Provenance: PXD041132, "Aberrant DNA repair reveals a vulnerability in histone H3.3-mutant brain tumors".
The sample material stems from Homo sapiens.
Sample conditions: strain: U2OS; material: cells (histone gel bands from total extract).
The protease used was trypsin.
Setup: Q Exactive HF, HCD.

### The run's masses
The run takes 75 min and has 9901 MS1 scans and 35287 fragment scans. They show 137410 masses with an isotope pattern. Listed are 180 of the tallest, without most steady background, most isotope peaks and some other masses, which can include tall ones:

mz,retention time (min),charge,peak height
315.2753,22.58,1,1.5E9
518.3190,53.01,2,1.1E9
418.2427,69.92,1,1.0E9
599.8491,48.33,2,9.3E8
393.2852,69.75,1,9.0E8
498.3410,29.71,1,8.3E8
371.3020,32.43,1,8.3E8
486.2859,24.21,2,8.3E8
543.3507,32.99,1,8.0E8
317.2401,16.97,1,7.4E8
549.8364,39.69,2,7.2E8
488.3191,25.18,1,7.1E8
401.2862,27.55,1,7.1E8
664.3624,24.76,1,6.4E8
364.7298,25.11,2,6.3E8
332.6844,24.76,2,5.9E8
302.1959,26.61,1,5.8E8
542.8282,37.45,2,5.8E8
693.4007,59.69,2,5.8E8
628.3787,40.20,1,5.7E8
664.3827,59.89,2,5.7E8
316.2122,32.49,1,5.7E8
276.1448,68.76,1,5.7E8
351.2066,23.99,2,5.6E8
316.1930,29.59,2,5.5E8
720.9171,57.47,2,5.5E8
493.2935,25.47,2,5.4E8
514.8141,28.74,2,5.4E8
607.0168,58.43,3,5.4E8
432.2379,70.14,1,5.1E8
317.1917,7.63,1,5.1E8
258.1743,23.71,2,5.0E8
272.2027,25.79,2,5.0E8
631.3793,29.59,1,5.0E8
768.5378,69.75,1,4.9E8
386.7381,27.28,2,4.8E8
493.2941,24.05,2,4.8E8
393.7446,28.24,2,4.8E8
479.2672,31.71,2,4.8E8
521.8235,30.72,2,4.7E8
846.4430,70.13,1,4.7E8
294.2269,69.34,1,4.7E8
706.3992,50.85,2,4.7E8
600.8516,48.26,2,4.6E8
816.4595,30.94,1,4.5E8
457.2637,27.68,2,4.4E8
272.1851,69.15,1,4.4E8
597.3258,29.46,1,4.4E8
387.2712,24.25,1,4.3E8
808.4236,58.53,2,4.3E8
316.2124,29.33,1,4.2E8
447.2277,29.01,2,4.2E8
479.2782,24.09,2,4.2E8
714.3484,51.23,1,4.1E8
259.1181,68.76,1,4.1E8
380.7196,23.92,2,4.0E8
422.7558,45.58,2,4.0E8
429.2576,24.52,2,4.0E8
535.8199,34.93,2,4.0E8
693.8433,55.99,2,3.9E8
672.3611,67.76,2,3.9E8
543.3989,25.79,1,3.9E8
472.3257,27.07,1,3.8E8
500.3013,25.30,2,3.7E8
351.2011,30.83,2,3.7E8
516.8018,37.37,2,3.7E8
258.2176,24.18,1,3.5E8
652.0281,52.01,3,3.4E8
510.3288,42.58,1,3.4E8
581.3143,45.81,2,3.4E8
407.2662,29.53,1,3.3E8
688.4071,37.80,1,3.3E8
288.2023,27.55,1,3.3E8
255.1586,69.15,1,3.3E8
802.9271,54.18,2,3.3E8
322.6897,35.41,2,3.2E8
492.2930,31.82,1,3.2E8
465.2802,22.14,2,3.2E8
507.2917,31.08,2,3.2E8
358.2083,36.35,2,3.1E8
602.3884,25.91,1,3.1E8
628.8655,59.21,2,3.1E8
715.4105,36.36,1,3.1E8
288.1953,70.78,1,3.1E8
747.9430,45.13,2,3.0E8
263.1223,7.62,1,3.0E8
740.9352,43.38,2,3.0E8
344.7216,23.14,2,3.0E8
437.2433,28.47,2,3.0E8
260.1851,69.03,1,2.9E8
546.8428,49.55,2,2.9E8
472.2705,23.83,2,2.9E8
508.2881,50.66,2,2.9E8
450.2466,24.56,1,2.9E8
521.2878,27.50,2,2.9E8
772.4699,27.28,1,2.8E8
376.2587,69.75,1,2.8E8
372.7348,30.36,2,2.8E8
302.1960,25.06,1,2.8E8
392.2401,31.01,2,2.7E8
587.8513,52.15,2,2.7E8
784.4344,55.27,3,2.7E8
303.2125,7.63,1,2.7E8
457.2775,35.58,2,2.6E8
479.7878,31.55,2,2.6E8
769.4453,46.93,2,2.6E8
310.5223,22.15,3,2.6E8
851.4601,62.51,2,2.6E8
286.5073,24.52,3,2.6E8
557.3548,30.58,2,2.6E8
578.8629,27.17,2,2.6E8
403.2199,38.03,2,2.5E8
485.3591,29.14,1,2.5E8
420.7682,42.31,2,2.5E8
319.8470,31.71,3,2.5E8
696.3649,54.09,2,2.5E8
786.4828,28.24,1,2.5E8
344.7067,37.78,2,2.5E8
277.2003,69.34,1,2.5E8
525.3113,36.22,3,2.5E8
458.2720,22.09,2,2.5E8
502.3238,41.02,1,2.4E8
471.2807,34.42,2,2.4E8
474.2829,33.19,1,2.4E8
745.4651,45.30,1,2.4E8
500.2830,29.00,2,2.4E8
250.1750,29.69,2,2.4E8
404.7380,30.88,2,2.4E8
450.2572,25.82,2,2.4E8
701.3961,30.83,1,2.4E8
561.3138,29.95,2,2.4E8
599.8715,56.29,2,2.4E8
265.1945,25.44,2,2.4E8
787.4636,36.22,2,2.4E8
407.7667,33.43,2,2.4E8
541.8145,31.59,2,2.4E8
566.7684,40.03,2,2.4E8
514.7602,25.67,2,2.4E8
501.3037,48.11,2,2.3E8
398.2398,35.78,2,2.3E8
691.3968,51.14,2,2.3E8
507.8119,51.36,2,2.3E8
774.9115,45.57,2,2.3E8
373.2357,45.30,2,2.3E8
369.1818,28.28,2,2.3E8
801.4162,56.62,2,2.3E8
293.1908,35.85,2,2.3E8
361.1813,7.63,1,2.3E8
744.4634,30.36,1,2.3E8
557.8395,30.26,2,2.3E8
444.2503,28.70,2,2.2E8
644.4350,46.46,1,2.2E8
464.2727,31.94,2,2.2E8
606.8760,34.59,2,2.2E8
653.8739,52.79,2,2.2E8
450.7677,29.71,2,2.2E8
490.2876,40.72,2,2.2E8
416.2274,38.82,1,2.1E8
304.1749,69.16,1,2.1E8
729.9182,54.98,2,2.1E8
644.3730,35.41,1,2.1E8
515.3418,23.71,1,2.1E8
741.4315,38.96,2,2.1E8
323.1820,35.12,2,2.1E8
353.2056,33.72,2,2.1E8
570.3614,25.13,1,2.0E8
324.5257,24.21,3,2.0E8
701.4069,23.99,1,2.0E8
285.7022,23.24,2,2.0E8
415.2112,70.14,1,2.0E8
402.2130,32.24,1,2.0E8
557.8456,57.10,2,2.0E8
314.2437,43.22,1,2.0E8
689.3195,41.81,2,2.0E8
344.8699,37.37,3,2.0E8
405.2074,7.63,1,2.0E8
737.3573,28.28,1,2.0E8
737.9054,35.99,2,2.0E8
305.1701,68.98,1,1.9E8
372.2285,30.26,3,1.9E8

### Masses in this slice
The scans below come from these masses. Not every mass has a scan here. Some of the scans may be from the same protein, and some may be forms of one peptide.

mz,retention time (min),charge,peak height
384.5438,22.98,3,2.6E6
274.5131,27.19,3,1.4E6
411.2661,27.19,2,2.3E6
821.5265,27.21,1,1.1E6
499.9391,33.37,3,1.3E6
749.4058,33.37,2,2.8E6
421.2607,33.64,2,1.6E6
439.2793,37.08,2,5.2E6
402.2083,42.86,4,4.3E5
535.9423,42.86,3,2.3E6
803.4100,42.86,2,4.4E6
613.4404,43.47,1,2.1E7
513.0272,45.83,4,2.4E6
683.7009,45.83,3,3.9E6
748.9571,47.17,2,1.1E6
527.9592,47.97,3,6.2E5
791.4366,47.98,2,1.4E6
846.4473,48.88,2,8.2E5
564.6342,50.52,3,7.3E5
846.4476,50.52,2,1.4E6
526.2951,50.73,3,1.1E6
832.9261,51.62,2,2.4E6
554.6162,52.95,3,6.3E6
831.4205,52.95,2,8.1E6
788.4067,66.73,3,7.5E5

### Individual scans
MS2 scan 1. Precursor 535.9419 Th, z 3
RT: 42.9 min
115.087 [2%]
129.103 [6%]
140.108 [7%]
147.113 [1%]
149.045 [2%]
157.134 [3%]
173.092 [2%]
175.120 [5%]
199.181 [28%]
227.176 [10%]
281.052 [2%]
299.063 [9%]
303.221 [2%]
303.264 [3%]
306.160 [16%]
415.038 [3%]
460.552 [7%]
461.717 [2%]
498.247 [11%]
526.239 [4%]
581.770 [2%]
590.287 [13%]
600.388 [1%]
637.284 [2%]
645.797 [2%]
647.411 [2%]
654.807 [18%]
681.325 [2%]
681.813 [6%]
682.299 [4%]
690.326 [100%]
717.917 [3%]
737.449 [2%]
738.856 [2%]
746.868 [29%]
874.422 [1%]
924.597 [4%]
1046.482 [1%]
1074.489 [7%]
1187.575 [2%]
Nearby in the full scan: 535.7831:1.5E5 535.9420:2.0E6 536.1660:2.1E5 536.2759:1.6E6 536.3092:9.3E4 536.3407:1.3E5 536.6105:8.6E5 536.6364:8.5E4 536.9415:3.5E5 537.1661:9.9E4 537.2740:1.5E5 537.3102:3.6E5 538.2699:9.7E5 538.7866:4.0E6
ID: LLAEKEREMAEMR [0.99]
Protein: Prelamin-A/C (LMNA, P02545)
Identified fragments:
* 175.120 = y1
* 199.181 = a2
* 227.176 = b2
* 306.160 = y2
* 460.552 = y11³⁺
* 461.717 = y7²⁺
* 498.247 = y12³⁺
* 526.239 = y8²⁺
* 581.770 = y9-NH3²⁺
* 590.287 = y9²⁺
* 637.284 = y5
* 645.797 = y10-H2O²⁺
* 654.807 = y10²⁺
* 681.325 = y11-H2O²⁺
* 681.813 = y11-NH3²⁺
* 690.326 = y11²⁺
* 746.868 = y12²⁺

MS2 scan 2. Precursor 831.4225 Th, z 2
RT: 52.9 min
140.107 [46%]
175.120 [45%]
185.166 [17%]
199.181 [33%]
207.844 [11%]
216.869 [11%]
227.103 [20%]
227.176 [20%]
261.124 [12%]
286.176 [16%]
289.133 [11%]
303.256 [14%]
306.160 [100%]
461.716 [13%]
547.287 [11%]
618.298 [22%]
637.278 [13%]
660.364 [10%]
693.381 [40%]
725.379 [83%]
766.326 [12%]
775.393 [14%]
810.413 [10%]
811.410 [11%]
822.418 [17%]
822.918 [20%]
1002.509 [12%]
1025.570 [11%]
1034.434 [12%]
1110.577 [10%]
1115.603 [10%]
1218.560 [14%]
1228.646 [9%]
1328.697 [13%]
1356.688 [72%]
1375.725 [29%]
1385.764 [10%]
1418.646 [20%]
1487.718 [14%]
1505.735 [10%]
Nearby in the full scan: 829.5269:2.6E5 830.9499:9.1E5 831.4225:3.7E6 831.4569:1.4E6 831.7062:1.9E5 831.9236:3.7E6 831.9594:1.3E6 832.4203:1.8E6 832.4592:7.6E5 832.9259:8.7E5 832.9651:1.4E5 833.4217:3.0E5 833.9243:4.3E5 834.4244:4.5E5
Compared with scan 1, this peptide measures about 56.03 Da heavier. Shared peaks include scan 1's b2, y1, y2, y5 and y7²⁺. Moved by the same mass, divided by the ion's charge: that scan's y9²⁺ to 618.298.
ID: LLAEK[+56.0262]EREMAEMR [0.90]
Protein: Prelamin-A/C (LMNA, P02545)
Identified fragments:
* 175.120 = y1
* 199.181 = a2
* 227.176 = b2
* 289.133 = y2-NH3
* 306.160 = y2
* 461.716 = y7²⁺
* 618.298 = y9²⁺
* 637.278 = y5
* 766.326 = y6
* 822.418 = prec-H2O²⁺
* 822.918 = prec-NH3²⁺
* 1025.570 = b8
* 1034.434 = y8-NH3
* 1218.560 = y9-NH3
* 1328.697 = a11
* 1356.688 = b11
* 1418.646 = y11-NH3
* 1487.718 = b12

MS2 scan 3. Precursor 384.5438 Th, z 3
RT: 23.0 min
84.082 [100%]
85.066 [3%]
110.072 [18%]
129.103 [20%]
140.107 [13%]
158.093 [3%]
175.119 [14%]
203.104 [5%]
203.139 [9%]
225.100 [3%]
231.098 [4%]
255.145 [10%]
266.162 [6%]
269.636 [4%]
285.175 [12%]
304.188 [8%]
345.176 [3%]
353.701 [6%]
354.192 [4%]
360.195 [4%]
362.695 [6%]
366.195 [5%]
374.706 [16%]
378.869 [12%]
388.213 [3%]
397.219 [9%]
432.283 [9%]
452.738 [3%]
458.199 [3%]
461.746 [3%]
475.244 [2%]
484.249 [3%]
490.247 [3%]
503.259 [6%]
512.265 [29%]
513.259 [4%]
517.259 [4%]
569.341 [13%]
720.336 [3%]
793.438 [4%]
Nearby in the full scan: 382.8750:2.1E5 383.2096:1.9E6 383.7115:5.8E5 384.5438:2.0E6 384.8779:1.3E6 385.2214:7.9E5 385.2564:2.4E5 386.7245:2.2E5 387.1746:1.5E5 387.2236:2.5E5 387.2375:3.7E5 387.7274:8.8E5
ID: not identified

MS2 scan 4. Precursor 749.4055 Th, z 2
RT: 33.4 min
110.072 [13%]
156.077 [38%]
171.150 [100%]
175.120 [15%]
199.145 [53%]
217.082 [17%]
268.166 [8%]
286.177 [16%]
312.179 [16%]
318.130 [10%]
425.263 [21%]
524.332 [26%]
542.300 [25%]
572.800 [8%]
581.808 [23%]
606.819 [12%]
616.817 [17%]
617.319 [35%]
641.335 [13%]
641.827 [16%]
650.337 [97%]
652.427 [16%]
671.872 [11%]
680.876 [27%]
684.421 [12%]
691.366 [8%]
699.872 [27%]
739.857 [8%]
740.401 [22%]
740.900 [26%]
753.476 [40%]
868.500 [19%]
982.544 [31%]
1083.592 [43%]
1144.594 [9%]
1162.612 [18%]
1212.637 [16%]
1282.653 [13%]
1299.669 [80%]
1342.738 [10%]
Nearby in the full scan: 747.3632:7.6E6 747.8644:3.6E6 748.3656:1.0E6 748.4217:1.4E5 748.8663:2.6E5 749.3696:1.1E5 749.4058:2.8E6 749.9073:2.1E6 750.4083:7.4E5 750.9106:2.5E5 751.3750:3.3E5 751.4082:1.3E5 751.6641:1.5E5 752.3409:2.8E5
ID: VVSETNDTKVLRH [0.99]
Protein: Keratin, type I cytoskeletal 18 (KRT18, P05783) (or a close relative)
Identified fragments:
* 110.072 = immonium H
* 156.077 = y1
* 171.150 = a2
* 199.145 = b2
* 217.082 = internal SE
* 268.166 = b3-H2O
* 286.177 = b3
* 312.179 = y2
* 318.130 = internal SET
* 425.263 = y3
* 524.332 = y4
* 542.300 = y9²⁺
* 606.819 = y10²⁺
* 641.335 = y11-H2O²⁺
* 641.827 = y11-NH3²⁺
* 650.337 = y11²⁺
* 652.427 = y5
* 671.872 = b12²⁺
* 691.366 = y12-NH3²⁺
* 699.872 = y12²⁺
* 740.401 = prec-H2O²⁺
* 740.900 = prec-NH3²⁺
* 753.476 = y6
* 868.500 = y7
* 982.544 = y8
* 1083.592 = y9
* 1212.637 = y10
* 1282.653 = y11-NH3
* 1299.669 = y11
* 1342.738 = b12

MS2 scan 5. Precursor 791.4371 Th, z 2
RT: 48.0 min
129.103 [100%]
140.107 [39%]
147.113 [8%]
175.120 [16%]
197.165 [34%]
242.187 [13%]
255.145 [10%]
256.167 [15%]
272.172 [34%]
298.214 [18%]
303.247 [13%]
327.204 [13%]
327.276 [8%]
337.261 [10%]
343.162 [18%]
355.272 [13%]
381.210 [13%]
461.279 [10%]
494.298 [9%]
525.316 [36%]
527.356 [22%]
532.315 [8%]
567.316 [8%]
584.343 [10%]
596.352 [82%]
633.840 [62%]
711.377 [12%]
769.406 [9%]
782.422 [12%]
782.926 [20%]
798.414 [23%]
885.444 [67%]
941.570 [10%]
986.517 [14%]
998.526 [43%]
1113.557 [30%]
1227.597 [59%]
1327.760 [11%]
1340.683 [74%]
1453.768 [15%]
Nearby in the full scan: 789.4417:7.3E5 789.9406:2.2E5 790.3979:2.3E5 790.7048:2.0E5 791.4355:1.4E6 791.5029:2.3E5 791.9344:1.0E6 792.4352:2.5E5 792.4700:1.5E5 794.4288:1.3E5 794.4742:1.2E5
ID: KILNDLSSDAPGVPR [0.99]
Protein: Cyclic AMP-responsive element-binding protein 1 (CREB1, P16220)
Identified fragments:
* 175.120 = y1
* 242.187 = b2
* 255.145 = y2-NH3
* 272.172 = y2
* 327.276 = a3
* 337.261 = b3-H2O
* 343.162 = internal LND
* 355.272 = b3
* 525.316 = y5
* 567.316 = b5-NH3
* 584.343 = b5
* 596.352 = y6
* 711.377 = y7
* 782.926 = prec-NH3²⁺
* 798.414 = y8
* 885.444 = y9
* 986.517 = b9
* 998.526 = y10
* 1113.557 = y11
* 1227.597 = y12
* 1340.683 = y13
* 1453.768 = y14

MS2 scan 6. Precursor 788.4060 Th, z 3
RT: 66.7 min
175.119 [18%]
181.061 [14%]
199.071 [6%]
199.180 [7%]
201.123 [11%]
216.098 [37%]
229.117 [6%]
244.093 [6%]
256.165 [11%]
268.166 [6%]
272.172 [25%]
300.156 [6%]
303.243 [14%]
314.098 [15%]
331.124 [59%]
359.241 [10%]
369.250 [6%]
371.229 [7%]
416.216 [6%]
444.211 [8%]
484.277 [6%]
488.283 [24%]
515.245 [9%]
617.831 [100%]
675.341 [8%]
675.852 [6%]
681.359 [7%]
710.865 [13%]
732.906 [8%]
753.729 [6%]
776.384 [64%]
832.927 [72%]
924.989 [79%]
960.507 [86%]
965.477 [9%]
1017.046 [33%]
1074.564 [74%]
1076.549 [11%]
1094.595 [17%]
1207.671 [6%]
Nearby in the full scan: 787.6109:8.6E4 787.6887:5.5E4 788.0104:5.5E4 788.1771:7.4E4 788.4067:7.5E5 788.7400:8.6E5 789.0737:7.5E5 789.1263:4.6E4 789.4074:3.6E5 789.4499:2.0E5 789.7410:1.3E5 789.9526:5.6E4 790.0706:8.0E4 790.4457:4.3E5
ID: SQDLAK[+56.0262]IMADIRAQYDELAR [0.90]
Protein: Keratin, type I cytoskeletal 18 (KRT18, P05783) (or a close relative)
Identified fragments:
* 175.119 = y1
* 199.071 = b2-NH3
* 201.123 = internal DL-CO
* 216.098 = b2
* 229.117 = internal DL
* 244.093 = internal QD
* 256.165 = internal AK[+56.0262]
* 300.156 = internal DLA
* 314.098 = b3-NH3
* 331.124 = b3
* 359.241 = y3
* 369.250 = internal LAK[+56.0262]
* 416.216 = a4
* 444.211 = b4
* 484.277 = internal DLAK[+56.0262]
* 488.283 = y4
* 515.245 = b5
* 617.831 = y10²⁺
* 675.341 = y11²⁺
* 681.359 = b6-H2O
* 710.865 = y12²⁺
* 776.384 = y13²⁺
* 832.927 = y14²⁺
* 924.989 = y15²⁺
* 960.507 = y16²⁺
* 965.477 = y8
* 1017.046 = y17²⁺
* 1074.564 = y18²⁺

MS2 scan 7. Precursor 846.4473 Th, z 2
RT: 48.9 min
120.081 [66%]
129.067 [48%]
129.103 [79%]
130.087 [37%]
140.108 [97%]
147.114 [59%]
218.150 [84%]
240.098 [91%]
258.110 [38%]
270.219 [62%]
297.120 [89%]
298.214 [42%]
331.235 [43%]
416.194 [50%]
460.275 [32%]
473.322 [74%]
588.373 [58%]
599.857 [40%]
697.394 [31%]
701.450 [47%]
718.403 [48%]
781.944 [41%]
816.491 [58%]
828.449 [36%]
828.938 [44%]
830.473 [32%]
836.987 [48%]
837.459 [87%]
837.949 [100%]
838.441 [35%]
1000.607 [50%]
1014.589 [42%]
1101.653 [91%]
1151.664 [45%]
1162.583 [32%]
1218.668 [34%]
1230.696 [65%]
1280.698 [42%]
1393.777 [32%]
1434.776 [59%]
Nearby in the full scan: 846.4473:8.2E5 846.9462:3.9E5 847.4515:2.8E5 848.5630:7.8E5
ID: EQGFETK[+56.0262]DIKEIAK [0.90]
Protein: Adenosine kinase (ADK, P55263)
Identified fragments:
* 120.081 = immonium F
* 129.103 = y1-H2O
* 130.087 = y1-NH3
* 147.114 = y1
* 218.150 = y2
* 240.098 = b2-H2O
* 258.110 = b2
* 297.120 = b3-H2O
* 331.235 = y3
* 460.275 = y4
* 588.373 = y5
* 701.450 = y6
* 816.491 = y7
* 1000.607 = y8
* 1101.653 = y9
* 1230.696 = y10
* 1434.776 = y12

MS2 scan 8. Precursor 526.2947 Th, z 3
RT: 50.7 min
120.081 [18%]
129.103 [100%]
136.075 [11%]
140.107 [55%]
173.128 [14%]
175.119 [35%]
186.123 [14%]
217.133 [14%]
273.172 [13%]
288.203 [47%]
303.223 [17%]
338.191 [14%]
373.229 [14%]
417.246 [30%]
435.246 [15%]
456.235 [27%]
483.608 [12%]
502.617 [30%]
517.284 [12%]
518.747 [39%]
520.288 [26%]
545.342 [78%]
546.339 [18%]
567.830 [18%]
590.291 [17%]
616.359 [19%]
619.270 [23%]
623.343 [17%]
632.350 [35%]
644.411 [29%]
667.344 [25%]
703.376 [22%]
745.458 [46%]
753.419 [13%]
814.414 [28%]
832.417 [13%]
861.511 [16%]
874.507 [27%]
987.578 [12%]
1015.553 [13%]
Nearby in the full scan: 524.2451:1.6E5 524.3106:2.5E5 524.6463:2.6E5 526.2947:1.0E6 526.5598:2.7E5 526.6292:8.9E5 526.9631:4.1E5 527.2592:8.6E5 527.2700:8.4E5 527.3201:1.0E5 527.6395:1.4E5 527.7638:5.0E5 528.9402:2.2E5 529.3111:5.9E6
ID: AGGKEFLETVKELR [0.99]
Protein: Core histone macro-H2A.2 (MACROH2A2, Q9P0M6)
Identified fragments:
* 120.081 = immonium F
* 175.119 = y1
* 186.123 = internal GK
* 273.172 = y4²⁺
* 288.203 = y2
* 373.229 = y6²⁺
* 417.246 = y3
* 483.608 = y12³⁺
* 502.617 = y13³⁺
* 520.288 = prec-H2O³⁺
* 545.342 = y4
* 567.830 = y9²⁺
* 590.291 = b6
* 623.343 = y10-H2O²⁺
* 632.350 = y10²⁺
* 644.411 = y5
* 703.376 = b7
* 745.458 = y6
* 753.419 = y13²⁺
* 814.414 = b8-H2O
* 832.417 = b8
* 874.507 = y7
* 987.578 = y8

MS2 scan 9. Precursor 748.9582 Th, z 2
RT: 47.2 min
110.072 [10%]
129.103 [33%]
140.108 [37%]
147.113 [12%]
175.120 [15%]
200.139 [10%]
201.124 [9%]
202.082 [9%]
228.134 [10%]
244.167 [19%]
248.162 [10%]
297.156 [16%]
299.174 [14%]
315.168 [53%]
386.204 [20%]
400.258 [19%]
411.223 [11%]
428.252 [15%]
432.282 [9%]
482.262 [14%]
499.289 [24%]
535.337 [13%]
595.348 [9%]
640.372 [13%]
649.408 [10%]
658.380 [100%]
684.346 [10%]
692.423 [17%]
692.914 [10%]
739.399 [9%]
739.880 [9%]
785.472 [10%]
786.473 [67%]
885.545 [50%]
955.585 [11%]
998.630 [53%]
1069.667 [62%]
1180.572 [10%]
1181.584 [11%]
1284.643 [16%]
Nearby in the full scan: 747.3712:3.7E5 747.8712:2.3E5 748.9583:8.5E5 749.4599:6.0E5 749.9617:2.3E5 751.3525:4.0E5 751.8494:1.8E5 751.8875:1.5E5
ID: LSNLALVKPEK[+56.0262]TK [0.90]
Protein: Programmed cell death protein 5 (PDCD5, O14737)
Identified fragments:
* 129.103 = y1-H2O
* 147.113 = y1
* 200.139 = internal NL-CO
* 201.124 = b2
* 202.082 = internal SN
* 228.134 = internal NL
* 248.162 = y2
* 297.156 = b3-H2O
* 299.174 = internal NLA
* 315.168 = b3
* 386.204 = internal SNLA
* 400.258 = a4
* 411.223 = b4-NH3
* 428.252 = b4
* 432.282 = y3
* 482.262 = b5-NH3
* 499.289 = b5
* 535.337 = y9²⁺
* 595.348 = b6-NH3
* 640.372 = y5-H2O
* 658.380 = y5
* 692.423 = y12²⁺
* 786.473 = y6
* 885.545 = y7
* 998.630 = y8
* 1069.667 = y9

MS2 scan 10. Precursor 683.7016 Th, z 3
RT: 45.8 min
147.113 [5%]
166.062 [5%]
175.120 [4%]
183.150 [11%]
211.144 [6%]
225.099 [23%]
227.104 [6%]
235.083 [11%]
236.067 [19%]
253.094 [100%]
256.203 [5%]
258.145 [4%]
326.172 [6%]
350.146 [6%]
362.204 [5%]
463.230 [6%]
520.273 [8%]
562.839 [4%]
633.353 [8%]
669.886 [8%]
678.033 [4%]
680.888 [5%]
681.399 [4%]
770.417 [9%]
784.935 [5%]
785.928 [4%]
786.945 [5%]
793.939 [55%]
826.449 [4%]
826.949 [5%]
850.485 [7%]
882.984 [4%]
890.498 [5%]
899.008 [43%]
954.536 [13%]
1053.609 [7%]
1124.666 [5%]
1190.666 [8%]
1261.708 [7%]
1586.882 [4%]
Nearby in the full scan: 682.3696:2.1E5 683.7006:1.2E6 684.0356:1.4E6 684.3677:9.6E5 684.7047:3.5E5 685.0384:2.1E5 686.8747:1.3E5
ID: DHPLPEVAHVK[+56.0262]HLSASQK [0.90]
Protein: Cytochrome c oxidase subunit 4 isoform 1, mitochondrial (COX4I1, P13073)
Identified fragments:
* 147.113 = y1
* 183.150 = internal PL-CO
* 211.144 = internal PL
* 225.099 = a2
* 227.104 = internal PE
* 235.083 = b2-H2O
* 253.094 = b2
* 258.145 = y2-NH3
* 326.172 = internal PEV
* 350.146 = b3
* 362.204 = y3
* 463.230 = b4
* 520.273 = y5
* 633.353 = y6
* 678.033 = prec-NH3³⁺
* 680.888 = y12²⁺
* 770.417 = y7
* 784.935 = y14-H2O²⁺
* 793.939 = y14²⁺
* 850.485 = y15²⁺
* 890.498 = y16-NH3²⁺
* 899.008 = y16²⁺
* 954.536 = y8
* 1053.609 = y9
* 1190.666 = y10
* 1261.708 = y11
* 1586.882 = y14

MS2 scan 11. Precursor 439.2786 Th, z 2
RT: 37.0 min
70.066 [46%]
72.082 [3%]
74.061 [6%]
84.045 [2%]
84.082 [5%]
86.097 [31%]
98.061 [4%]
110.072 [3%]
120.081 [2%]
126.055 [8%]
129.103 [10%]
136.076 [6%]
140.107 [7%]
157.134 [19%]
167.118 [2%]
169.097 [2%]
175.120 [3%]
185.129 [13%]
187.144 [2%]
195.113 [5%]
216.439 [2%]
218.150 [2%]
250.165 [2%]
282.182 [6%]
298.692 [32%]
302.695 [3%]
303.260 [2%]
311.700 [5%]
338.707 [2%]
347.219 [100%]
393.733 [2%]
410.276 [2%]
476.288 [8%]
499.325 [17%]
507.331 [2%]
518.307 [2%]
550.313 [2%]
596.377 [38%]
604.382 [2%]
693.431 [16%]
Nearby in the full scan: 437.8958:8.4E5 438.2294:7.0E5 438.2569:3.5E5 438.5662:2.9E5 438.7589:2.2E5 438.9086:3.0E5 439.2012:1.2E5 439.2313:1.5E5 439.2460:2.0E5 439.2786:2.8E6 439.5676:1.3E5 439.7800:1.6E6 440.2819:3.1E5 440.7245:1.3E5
ID: LAPPPKK[+56.0262]A [0.45]; else LAPPPK[+56.0262]KA [0.45]
Protein: Astrocytic phosphoprotein PEA-15 (PEA15, Q15121)
Identified fragments for the leading candidate:
* 70.066 = immonium P
* 84.082 = immonium K-NH3
* 86.097 = immonium L/I
* 157.134 = a2
* 167.118 = b2-H2O
* 169.097 = internal AP
* 185.129 = b2
* 195.113 = internal PP
* 250.165 = y4²⁺
* 282.182 = b3
* 298.692 = y5²⁺
* 302.695 = b6²⁺
* 338.707 = y6-NH3²⁺
* 347.219 = y6²⁺
* 410.276 = internal PKK[+56.0262]
* 476.288 = b5
* 499.325 = y4
* 507.331 = internal PPKK[+56.0262]
* 596.377 = y5
* 604.382 = b6
* 693.431 = y6

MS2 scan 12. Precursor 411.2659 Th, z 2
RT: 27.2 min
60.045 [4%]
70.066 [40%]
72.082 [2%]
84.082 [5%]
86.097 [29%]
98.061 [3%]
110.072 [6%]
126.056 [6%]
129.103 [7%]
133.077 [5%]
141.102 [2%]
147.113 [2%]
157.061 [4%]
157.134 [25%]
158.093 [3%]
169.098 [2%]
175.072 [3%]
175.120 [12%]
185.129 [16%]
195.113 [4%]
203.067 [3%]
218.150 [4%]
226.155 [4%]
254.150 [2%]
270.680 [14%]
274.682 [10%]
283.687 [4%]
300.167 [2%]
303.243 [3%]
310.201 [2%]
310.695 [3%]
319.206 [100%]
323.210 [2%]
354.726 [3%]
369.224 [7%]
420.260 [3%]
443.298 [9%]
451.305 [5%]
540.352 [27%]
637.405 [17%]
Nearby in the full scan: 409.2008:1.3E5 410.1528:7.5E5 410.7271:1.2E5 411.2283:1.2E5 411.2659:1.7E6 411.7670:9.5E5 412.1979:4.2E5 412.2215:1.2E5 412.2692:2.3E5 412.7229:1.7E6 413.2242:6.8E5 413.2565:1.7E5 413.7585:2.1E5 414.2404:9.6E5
ID: LAPPPKKA [0.95]
Protein: Astrocytic phosphoprotein PEA-15 (PEA15, Q15121)
Identified fragments:
* 70.066 = immonium P
* 84.082 = immonium K-NH3
* 86.097 = immonium L/I
* 141.102 = internal AP-CO
* 157.134 = a2
* 169.098 = internal AP
* 185.129 = b2
* 195.113 = internal PP
* 218.150 = y2
* 226.155 = internal PK
* 270.680 = y5²⁺
* 310.695 = y6-NH3²⁺
* 319.206 = y6²⁺
* 323.210 = internal PPK
* 354.726 = y7²⁺
* 420.260 = internal PPPK
* 443.298 = y4
* 451.305 = internal PPKK
* 540.352 = y5
* 637.405 = y6

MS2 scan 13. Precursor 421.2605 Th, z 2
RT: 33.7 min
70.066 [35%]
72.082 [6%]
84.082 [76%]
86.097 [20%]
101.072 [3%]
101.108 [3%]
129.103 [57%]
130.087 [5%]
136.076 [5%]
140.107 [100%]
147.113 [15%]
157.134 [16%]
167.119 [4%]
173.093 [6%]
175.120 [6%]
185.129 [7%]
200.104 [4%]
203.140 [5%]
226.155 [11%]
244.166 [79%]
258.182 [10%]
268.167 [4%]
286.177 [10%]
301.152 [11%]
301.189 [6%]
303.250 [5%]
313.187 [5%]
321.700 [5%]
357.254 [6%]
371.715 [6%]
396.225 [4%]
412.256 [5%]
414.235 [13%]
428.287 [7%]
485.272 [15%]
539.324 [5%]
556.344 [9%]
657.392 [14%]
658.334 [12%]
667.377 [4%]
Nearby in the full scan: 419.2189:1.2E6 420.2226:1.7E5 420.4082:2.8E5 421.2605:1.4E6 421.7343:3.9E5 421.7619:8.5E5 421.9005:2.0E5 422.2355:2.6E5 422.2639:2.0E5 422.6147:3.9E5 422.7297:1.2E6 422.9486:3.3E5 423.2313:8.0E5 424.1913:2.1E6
ID: [+56.0262]-KTQALPK [0.60]; else K[+56.0262]TQALPK [0.30]
Protein: Adenosine kinase (ADK, P55263)
Identified fragments for the leading candidate:
* 70.066 = immonium P
* 84.082 = immonium K-NH3
* 86.097 = immonium L/I
* 101.072 = immonium Q
* 101.108 = immonium K
* 129.103 = y1-H2O
* 130.087 = y1-NH3
* 147.113 = y1
* 157.134 = a1
* 185.129 = b1
* 200.104 = internal QA
* 226.155 = y2-H2O
* 244.166 = y2
* 258.182 = a2
* 268.167 = b2-H2O
* 286.177 = b2
* 301.152 = internal TQA
* 313.187 = internal QAL
* 357.254 = y3
* 396.225 = b3-H2O
* 412.256 = prec-H2O²⁺
* 414.235 = b3
* 428.287 = y4
* 485.272 = b4
* 539.324 = y5-NH3
* 556.344 = y5
* 657.392 = y6

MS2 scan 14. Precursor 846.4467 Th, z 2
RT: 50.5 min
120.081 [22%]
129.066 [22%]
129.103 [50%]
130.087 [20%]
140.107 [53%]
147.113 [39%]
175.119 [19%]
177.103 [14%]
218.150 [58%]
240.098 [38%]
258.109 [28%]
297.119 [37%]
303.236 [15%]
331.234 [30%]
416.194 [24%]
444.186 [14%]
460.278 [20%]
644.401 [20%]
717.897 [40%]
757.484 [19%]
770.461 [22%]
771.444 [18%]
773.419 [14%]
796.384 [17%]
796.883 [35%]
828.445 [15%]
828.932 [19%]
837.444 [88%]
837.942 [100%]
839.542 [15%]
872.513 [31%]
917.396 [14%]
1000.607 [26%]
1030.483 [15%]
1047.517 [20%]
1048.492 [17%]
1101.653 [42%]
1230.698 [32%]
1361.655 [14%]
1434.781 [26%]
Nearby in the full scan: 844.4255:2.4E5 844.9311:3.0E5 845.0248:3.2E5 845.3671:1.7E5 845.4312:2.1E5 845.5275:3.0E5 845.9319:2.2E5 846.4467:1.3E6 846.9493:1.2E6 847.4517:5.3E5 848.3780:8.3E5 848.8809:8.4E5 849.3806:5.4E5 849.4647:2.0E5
The same precursor as scan 7, but 2 min later. A modification may sit on another residue here, which would move the fragments between the two sites. The peaks in common include scan 7's y1, y2, y3, y4, y8, y9, y10 and y12.
ID: EQGFETKDIK[+56.0262]EIAK [0.90]
Protein: Adenosine kinase (ADK, P55263)
Identified fragments:
* 120.081 = immonium F
* 129.103 = y1-H2O
* 130.087 = y1-NH3
* 147.113 = y1
* 218.150 = y2
* 240.098 = b2-H2O
* 258.109 = b2
* 297.119 = b3-H2O
* 331.234 = y3
* 444.186 = b4-H2O
* 460.278 = y4
* 644.401 = y5
* 717.897 = y12²⁺
* 757.484 = y6
* 773.419 = y13-NH3²⁺
* 837.444 = prec-H2O²⁺
* 837.942 = prec-NH3²⁺
* 872.513 = y7
* 917.396 = b8-H2O
* 1000.607 = y8
* 1030.483 = b9-H2O
* 1048.492 = b9
* 1101.653 = y9
* 1230.698 = y10
* 1361.655 = b11
* 1434.781 = y12

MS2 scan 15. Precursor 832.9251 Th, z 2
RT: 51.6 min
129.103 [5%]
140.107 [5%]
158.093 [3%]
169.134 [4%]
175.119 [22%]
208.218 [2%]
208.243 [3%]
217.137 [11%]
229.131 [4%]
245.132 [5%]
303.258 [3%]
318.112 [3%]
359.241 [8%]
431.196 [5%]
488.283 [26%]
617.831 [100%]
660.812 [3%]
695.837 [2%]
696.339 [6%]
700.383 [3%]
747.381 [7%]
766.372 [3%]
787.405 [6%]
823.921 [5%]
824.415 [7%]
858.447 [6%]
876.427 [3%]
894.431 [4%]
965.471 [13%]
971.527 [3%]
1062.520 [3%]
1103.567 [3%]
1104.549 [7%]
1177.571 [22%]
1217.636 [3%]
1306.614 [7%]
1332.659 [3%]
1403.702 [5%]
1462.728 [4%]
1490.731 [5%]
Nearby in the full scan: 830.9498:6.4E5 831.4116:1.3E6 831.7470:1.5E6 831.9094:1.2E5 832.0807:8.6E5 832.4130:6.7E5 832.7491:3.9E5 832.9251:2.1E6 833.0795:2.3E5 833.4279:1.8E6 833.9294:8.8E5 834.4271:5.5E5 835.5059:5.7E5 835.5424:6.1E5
Compared with scan 6, this peptide measures about 698.36 Da lighter. Recurring here: that scan's y1, y3, y4, y8 and y10²⁺.
ID: IMADIRAQYDELAR [0.99]
Protein: Keratin, type I cytoskeletal 18 (KRT18, P05783) (or a close relative)
Identified fragments:
* 158.093 = y1-NH3
* 175.119 = y1
* 217.137 = a2
* 229.131 = y2-NH3
* 245.132 = b2
* 318.112 = internal MAD
* 359.241 = y3
* 431.196 = b4
* 488.283 = y4
* 617.831 = y10²⁺
* 700.383 = b6
* 766.372 = y6
* 823.921 = prec-H2O²⁺
* 824.415 = prec-NH3²⁺
* 876.427 = y7-H2O
* 894.431 = y7
* 965.471 = y8
* 1103.567 = y9-H2O
* 1104.549 = y9-NH3
* 1177.571 = b10
* 1217.636 = y10-NH3
* 1306.614 = b11
* 1332.659 = y11-NH3
* 1403.702 = y12-NH3
* 1490.731 = b13

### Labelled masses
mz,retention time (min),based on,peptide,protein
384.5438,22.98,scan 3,not assigned,-
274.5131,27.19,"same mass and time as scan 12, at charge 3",LAPPPKKA,PEA15
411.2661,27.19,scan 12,LAPPPKKA,PEA15
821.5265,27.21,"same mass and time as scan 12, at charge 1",LAPPPKKA,PEA15
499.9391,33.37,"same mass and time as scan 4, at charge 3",VVSETNDTKVLRH,KRT18 (or a close relative)
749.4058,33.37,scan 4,VVSETNDTKVLRH,KRT18 (or a close relative)
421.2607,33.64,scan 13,[+56.0262]-KTQALPK (site uncertain),ADK
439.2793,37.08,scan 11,LAPPPKK[+56.0262]A (site uncertain),PEA15
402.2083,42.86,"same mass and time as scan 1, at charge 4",LLAEKEREMAEMR,LMNA
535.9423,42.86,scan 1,LLAEKEREMAEMR,LMNA
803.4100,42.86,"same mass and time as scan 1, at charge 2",LLAEKEREMAEMR,LMNA
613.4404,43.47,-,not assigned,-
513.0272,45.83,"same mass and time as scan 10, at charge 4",DHPLPEVAHVK[+56.0262]HLSASQK,COX4I1
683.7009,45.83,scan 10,DHPLPEVAHVK[+56.0262]HLSASQK,COX4I1
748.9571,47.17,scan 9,LSNLALVKPEK[+56.0262]TK,PDCD5
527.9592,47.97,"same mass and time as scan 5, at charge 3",KILNDLSSDAPGVPR,CREB1
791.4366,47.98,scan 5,KILNDLSSDAPGVPR,CREB1
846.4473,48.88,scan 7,EQGFETK[+56.0262]DIKEIAK,ADK
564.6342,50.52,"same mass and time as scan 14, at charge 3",EQGFETKDIK[+56.0262]EIAK,ADK
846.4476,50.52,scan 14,EQGFETKDIK[+56.0262]EIAK,ADK
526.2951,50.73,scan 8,AGGKEFLETVKELR,MACROH2A2
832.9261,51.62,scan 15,IMADIRAQYDELAR,KRT18 (or a close relative)
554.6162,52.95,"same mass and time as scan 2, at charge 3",LLAEK[+56.0262]EREMAEMR,LMNA
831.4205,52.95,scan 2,LLAEK[+56.0262]EREMAEMR,LMNA
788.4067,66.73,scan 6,SQDLAK[+56.0262]IMADIRAQYDELAR,KRT18 (or a close relative)

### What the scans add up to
- Scans 4, 6 and 15: 3 peptides of Keratin, type I cytoskeletal 18 (KRT18, P05783). These scans cover residues 242-261 and 418-430 of its 430 residues.
- Scans 7, 13 and 14: 2 peptides of Adenosine kinase (ADK, P55263). These scans cover residues 250-270 of its 362 residues.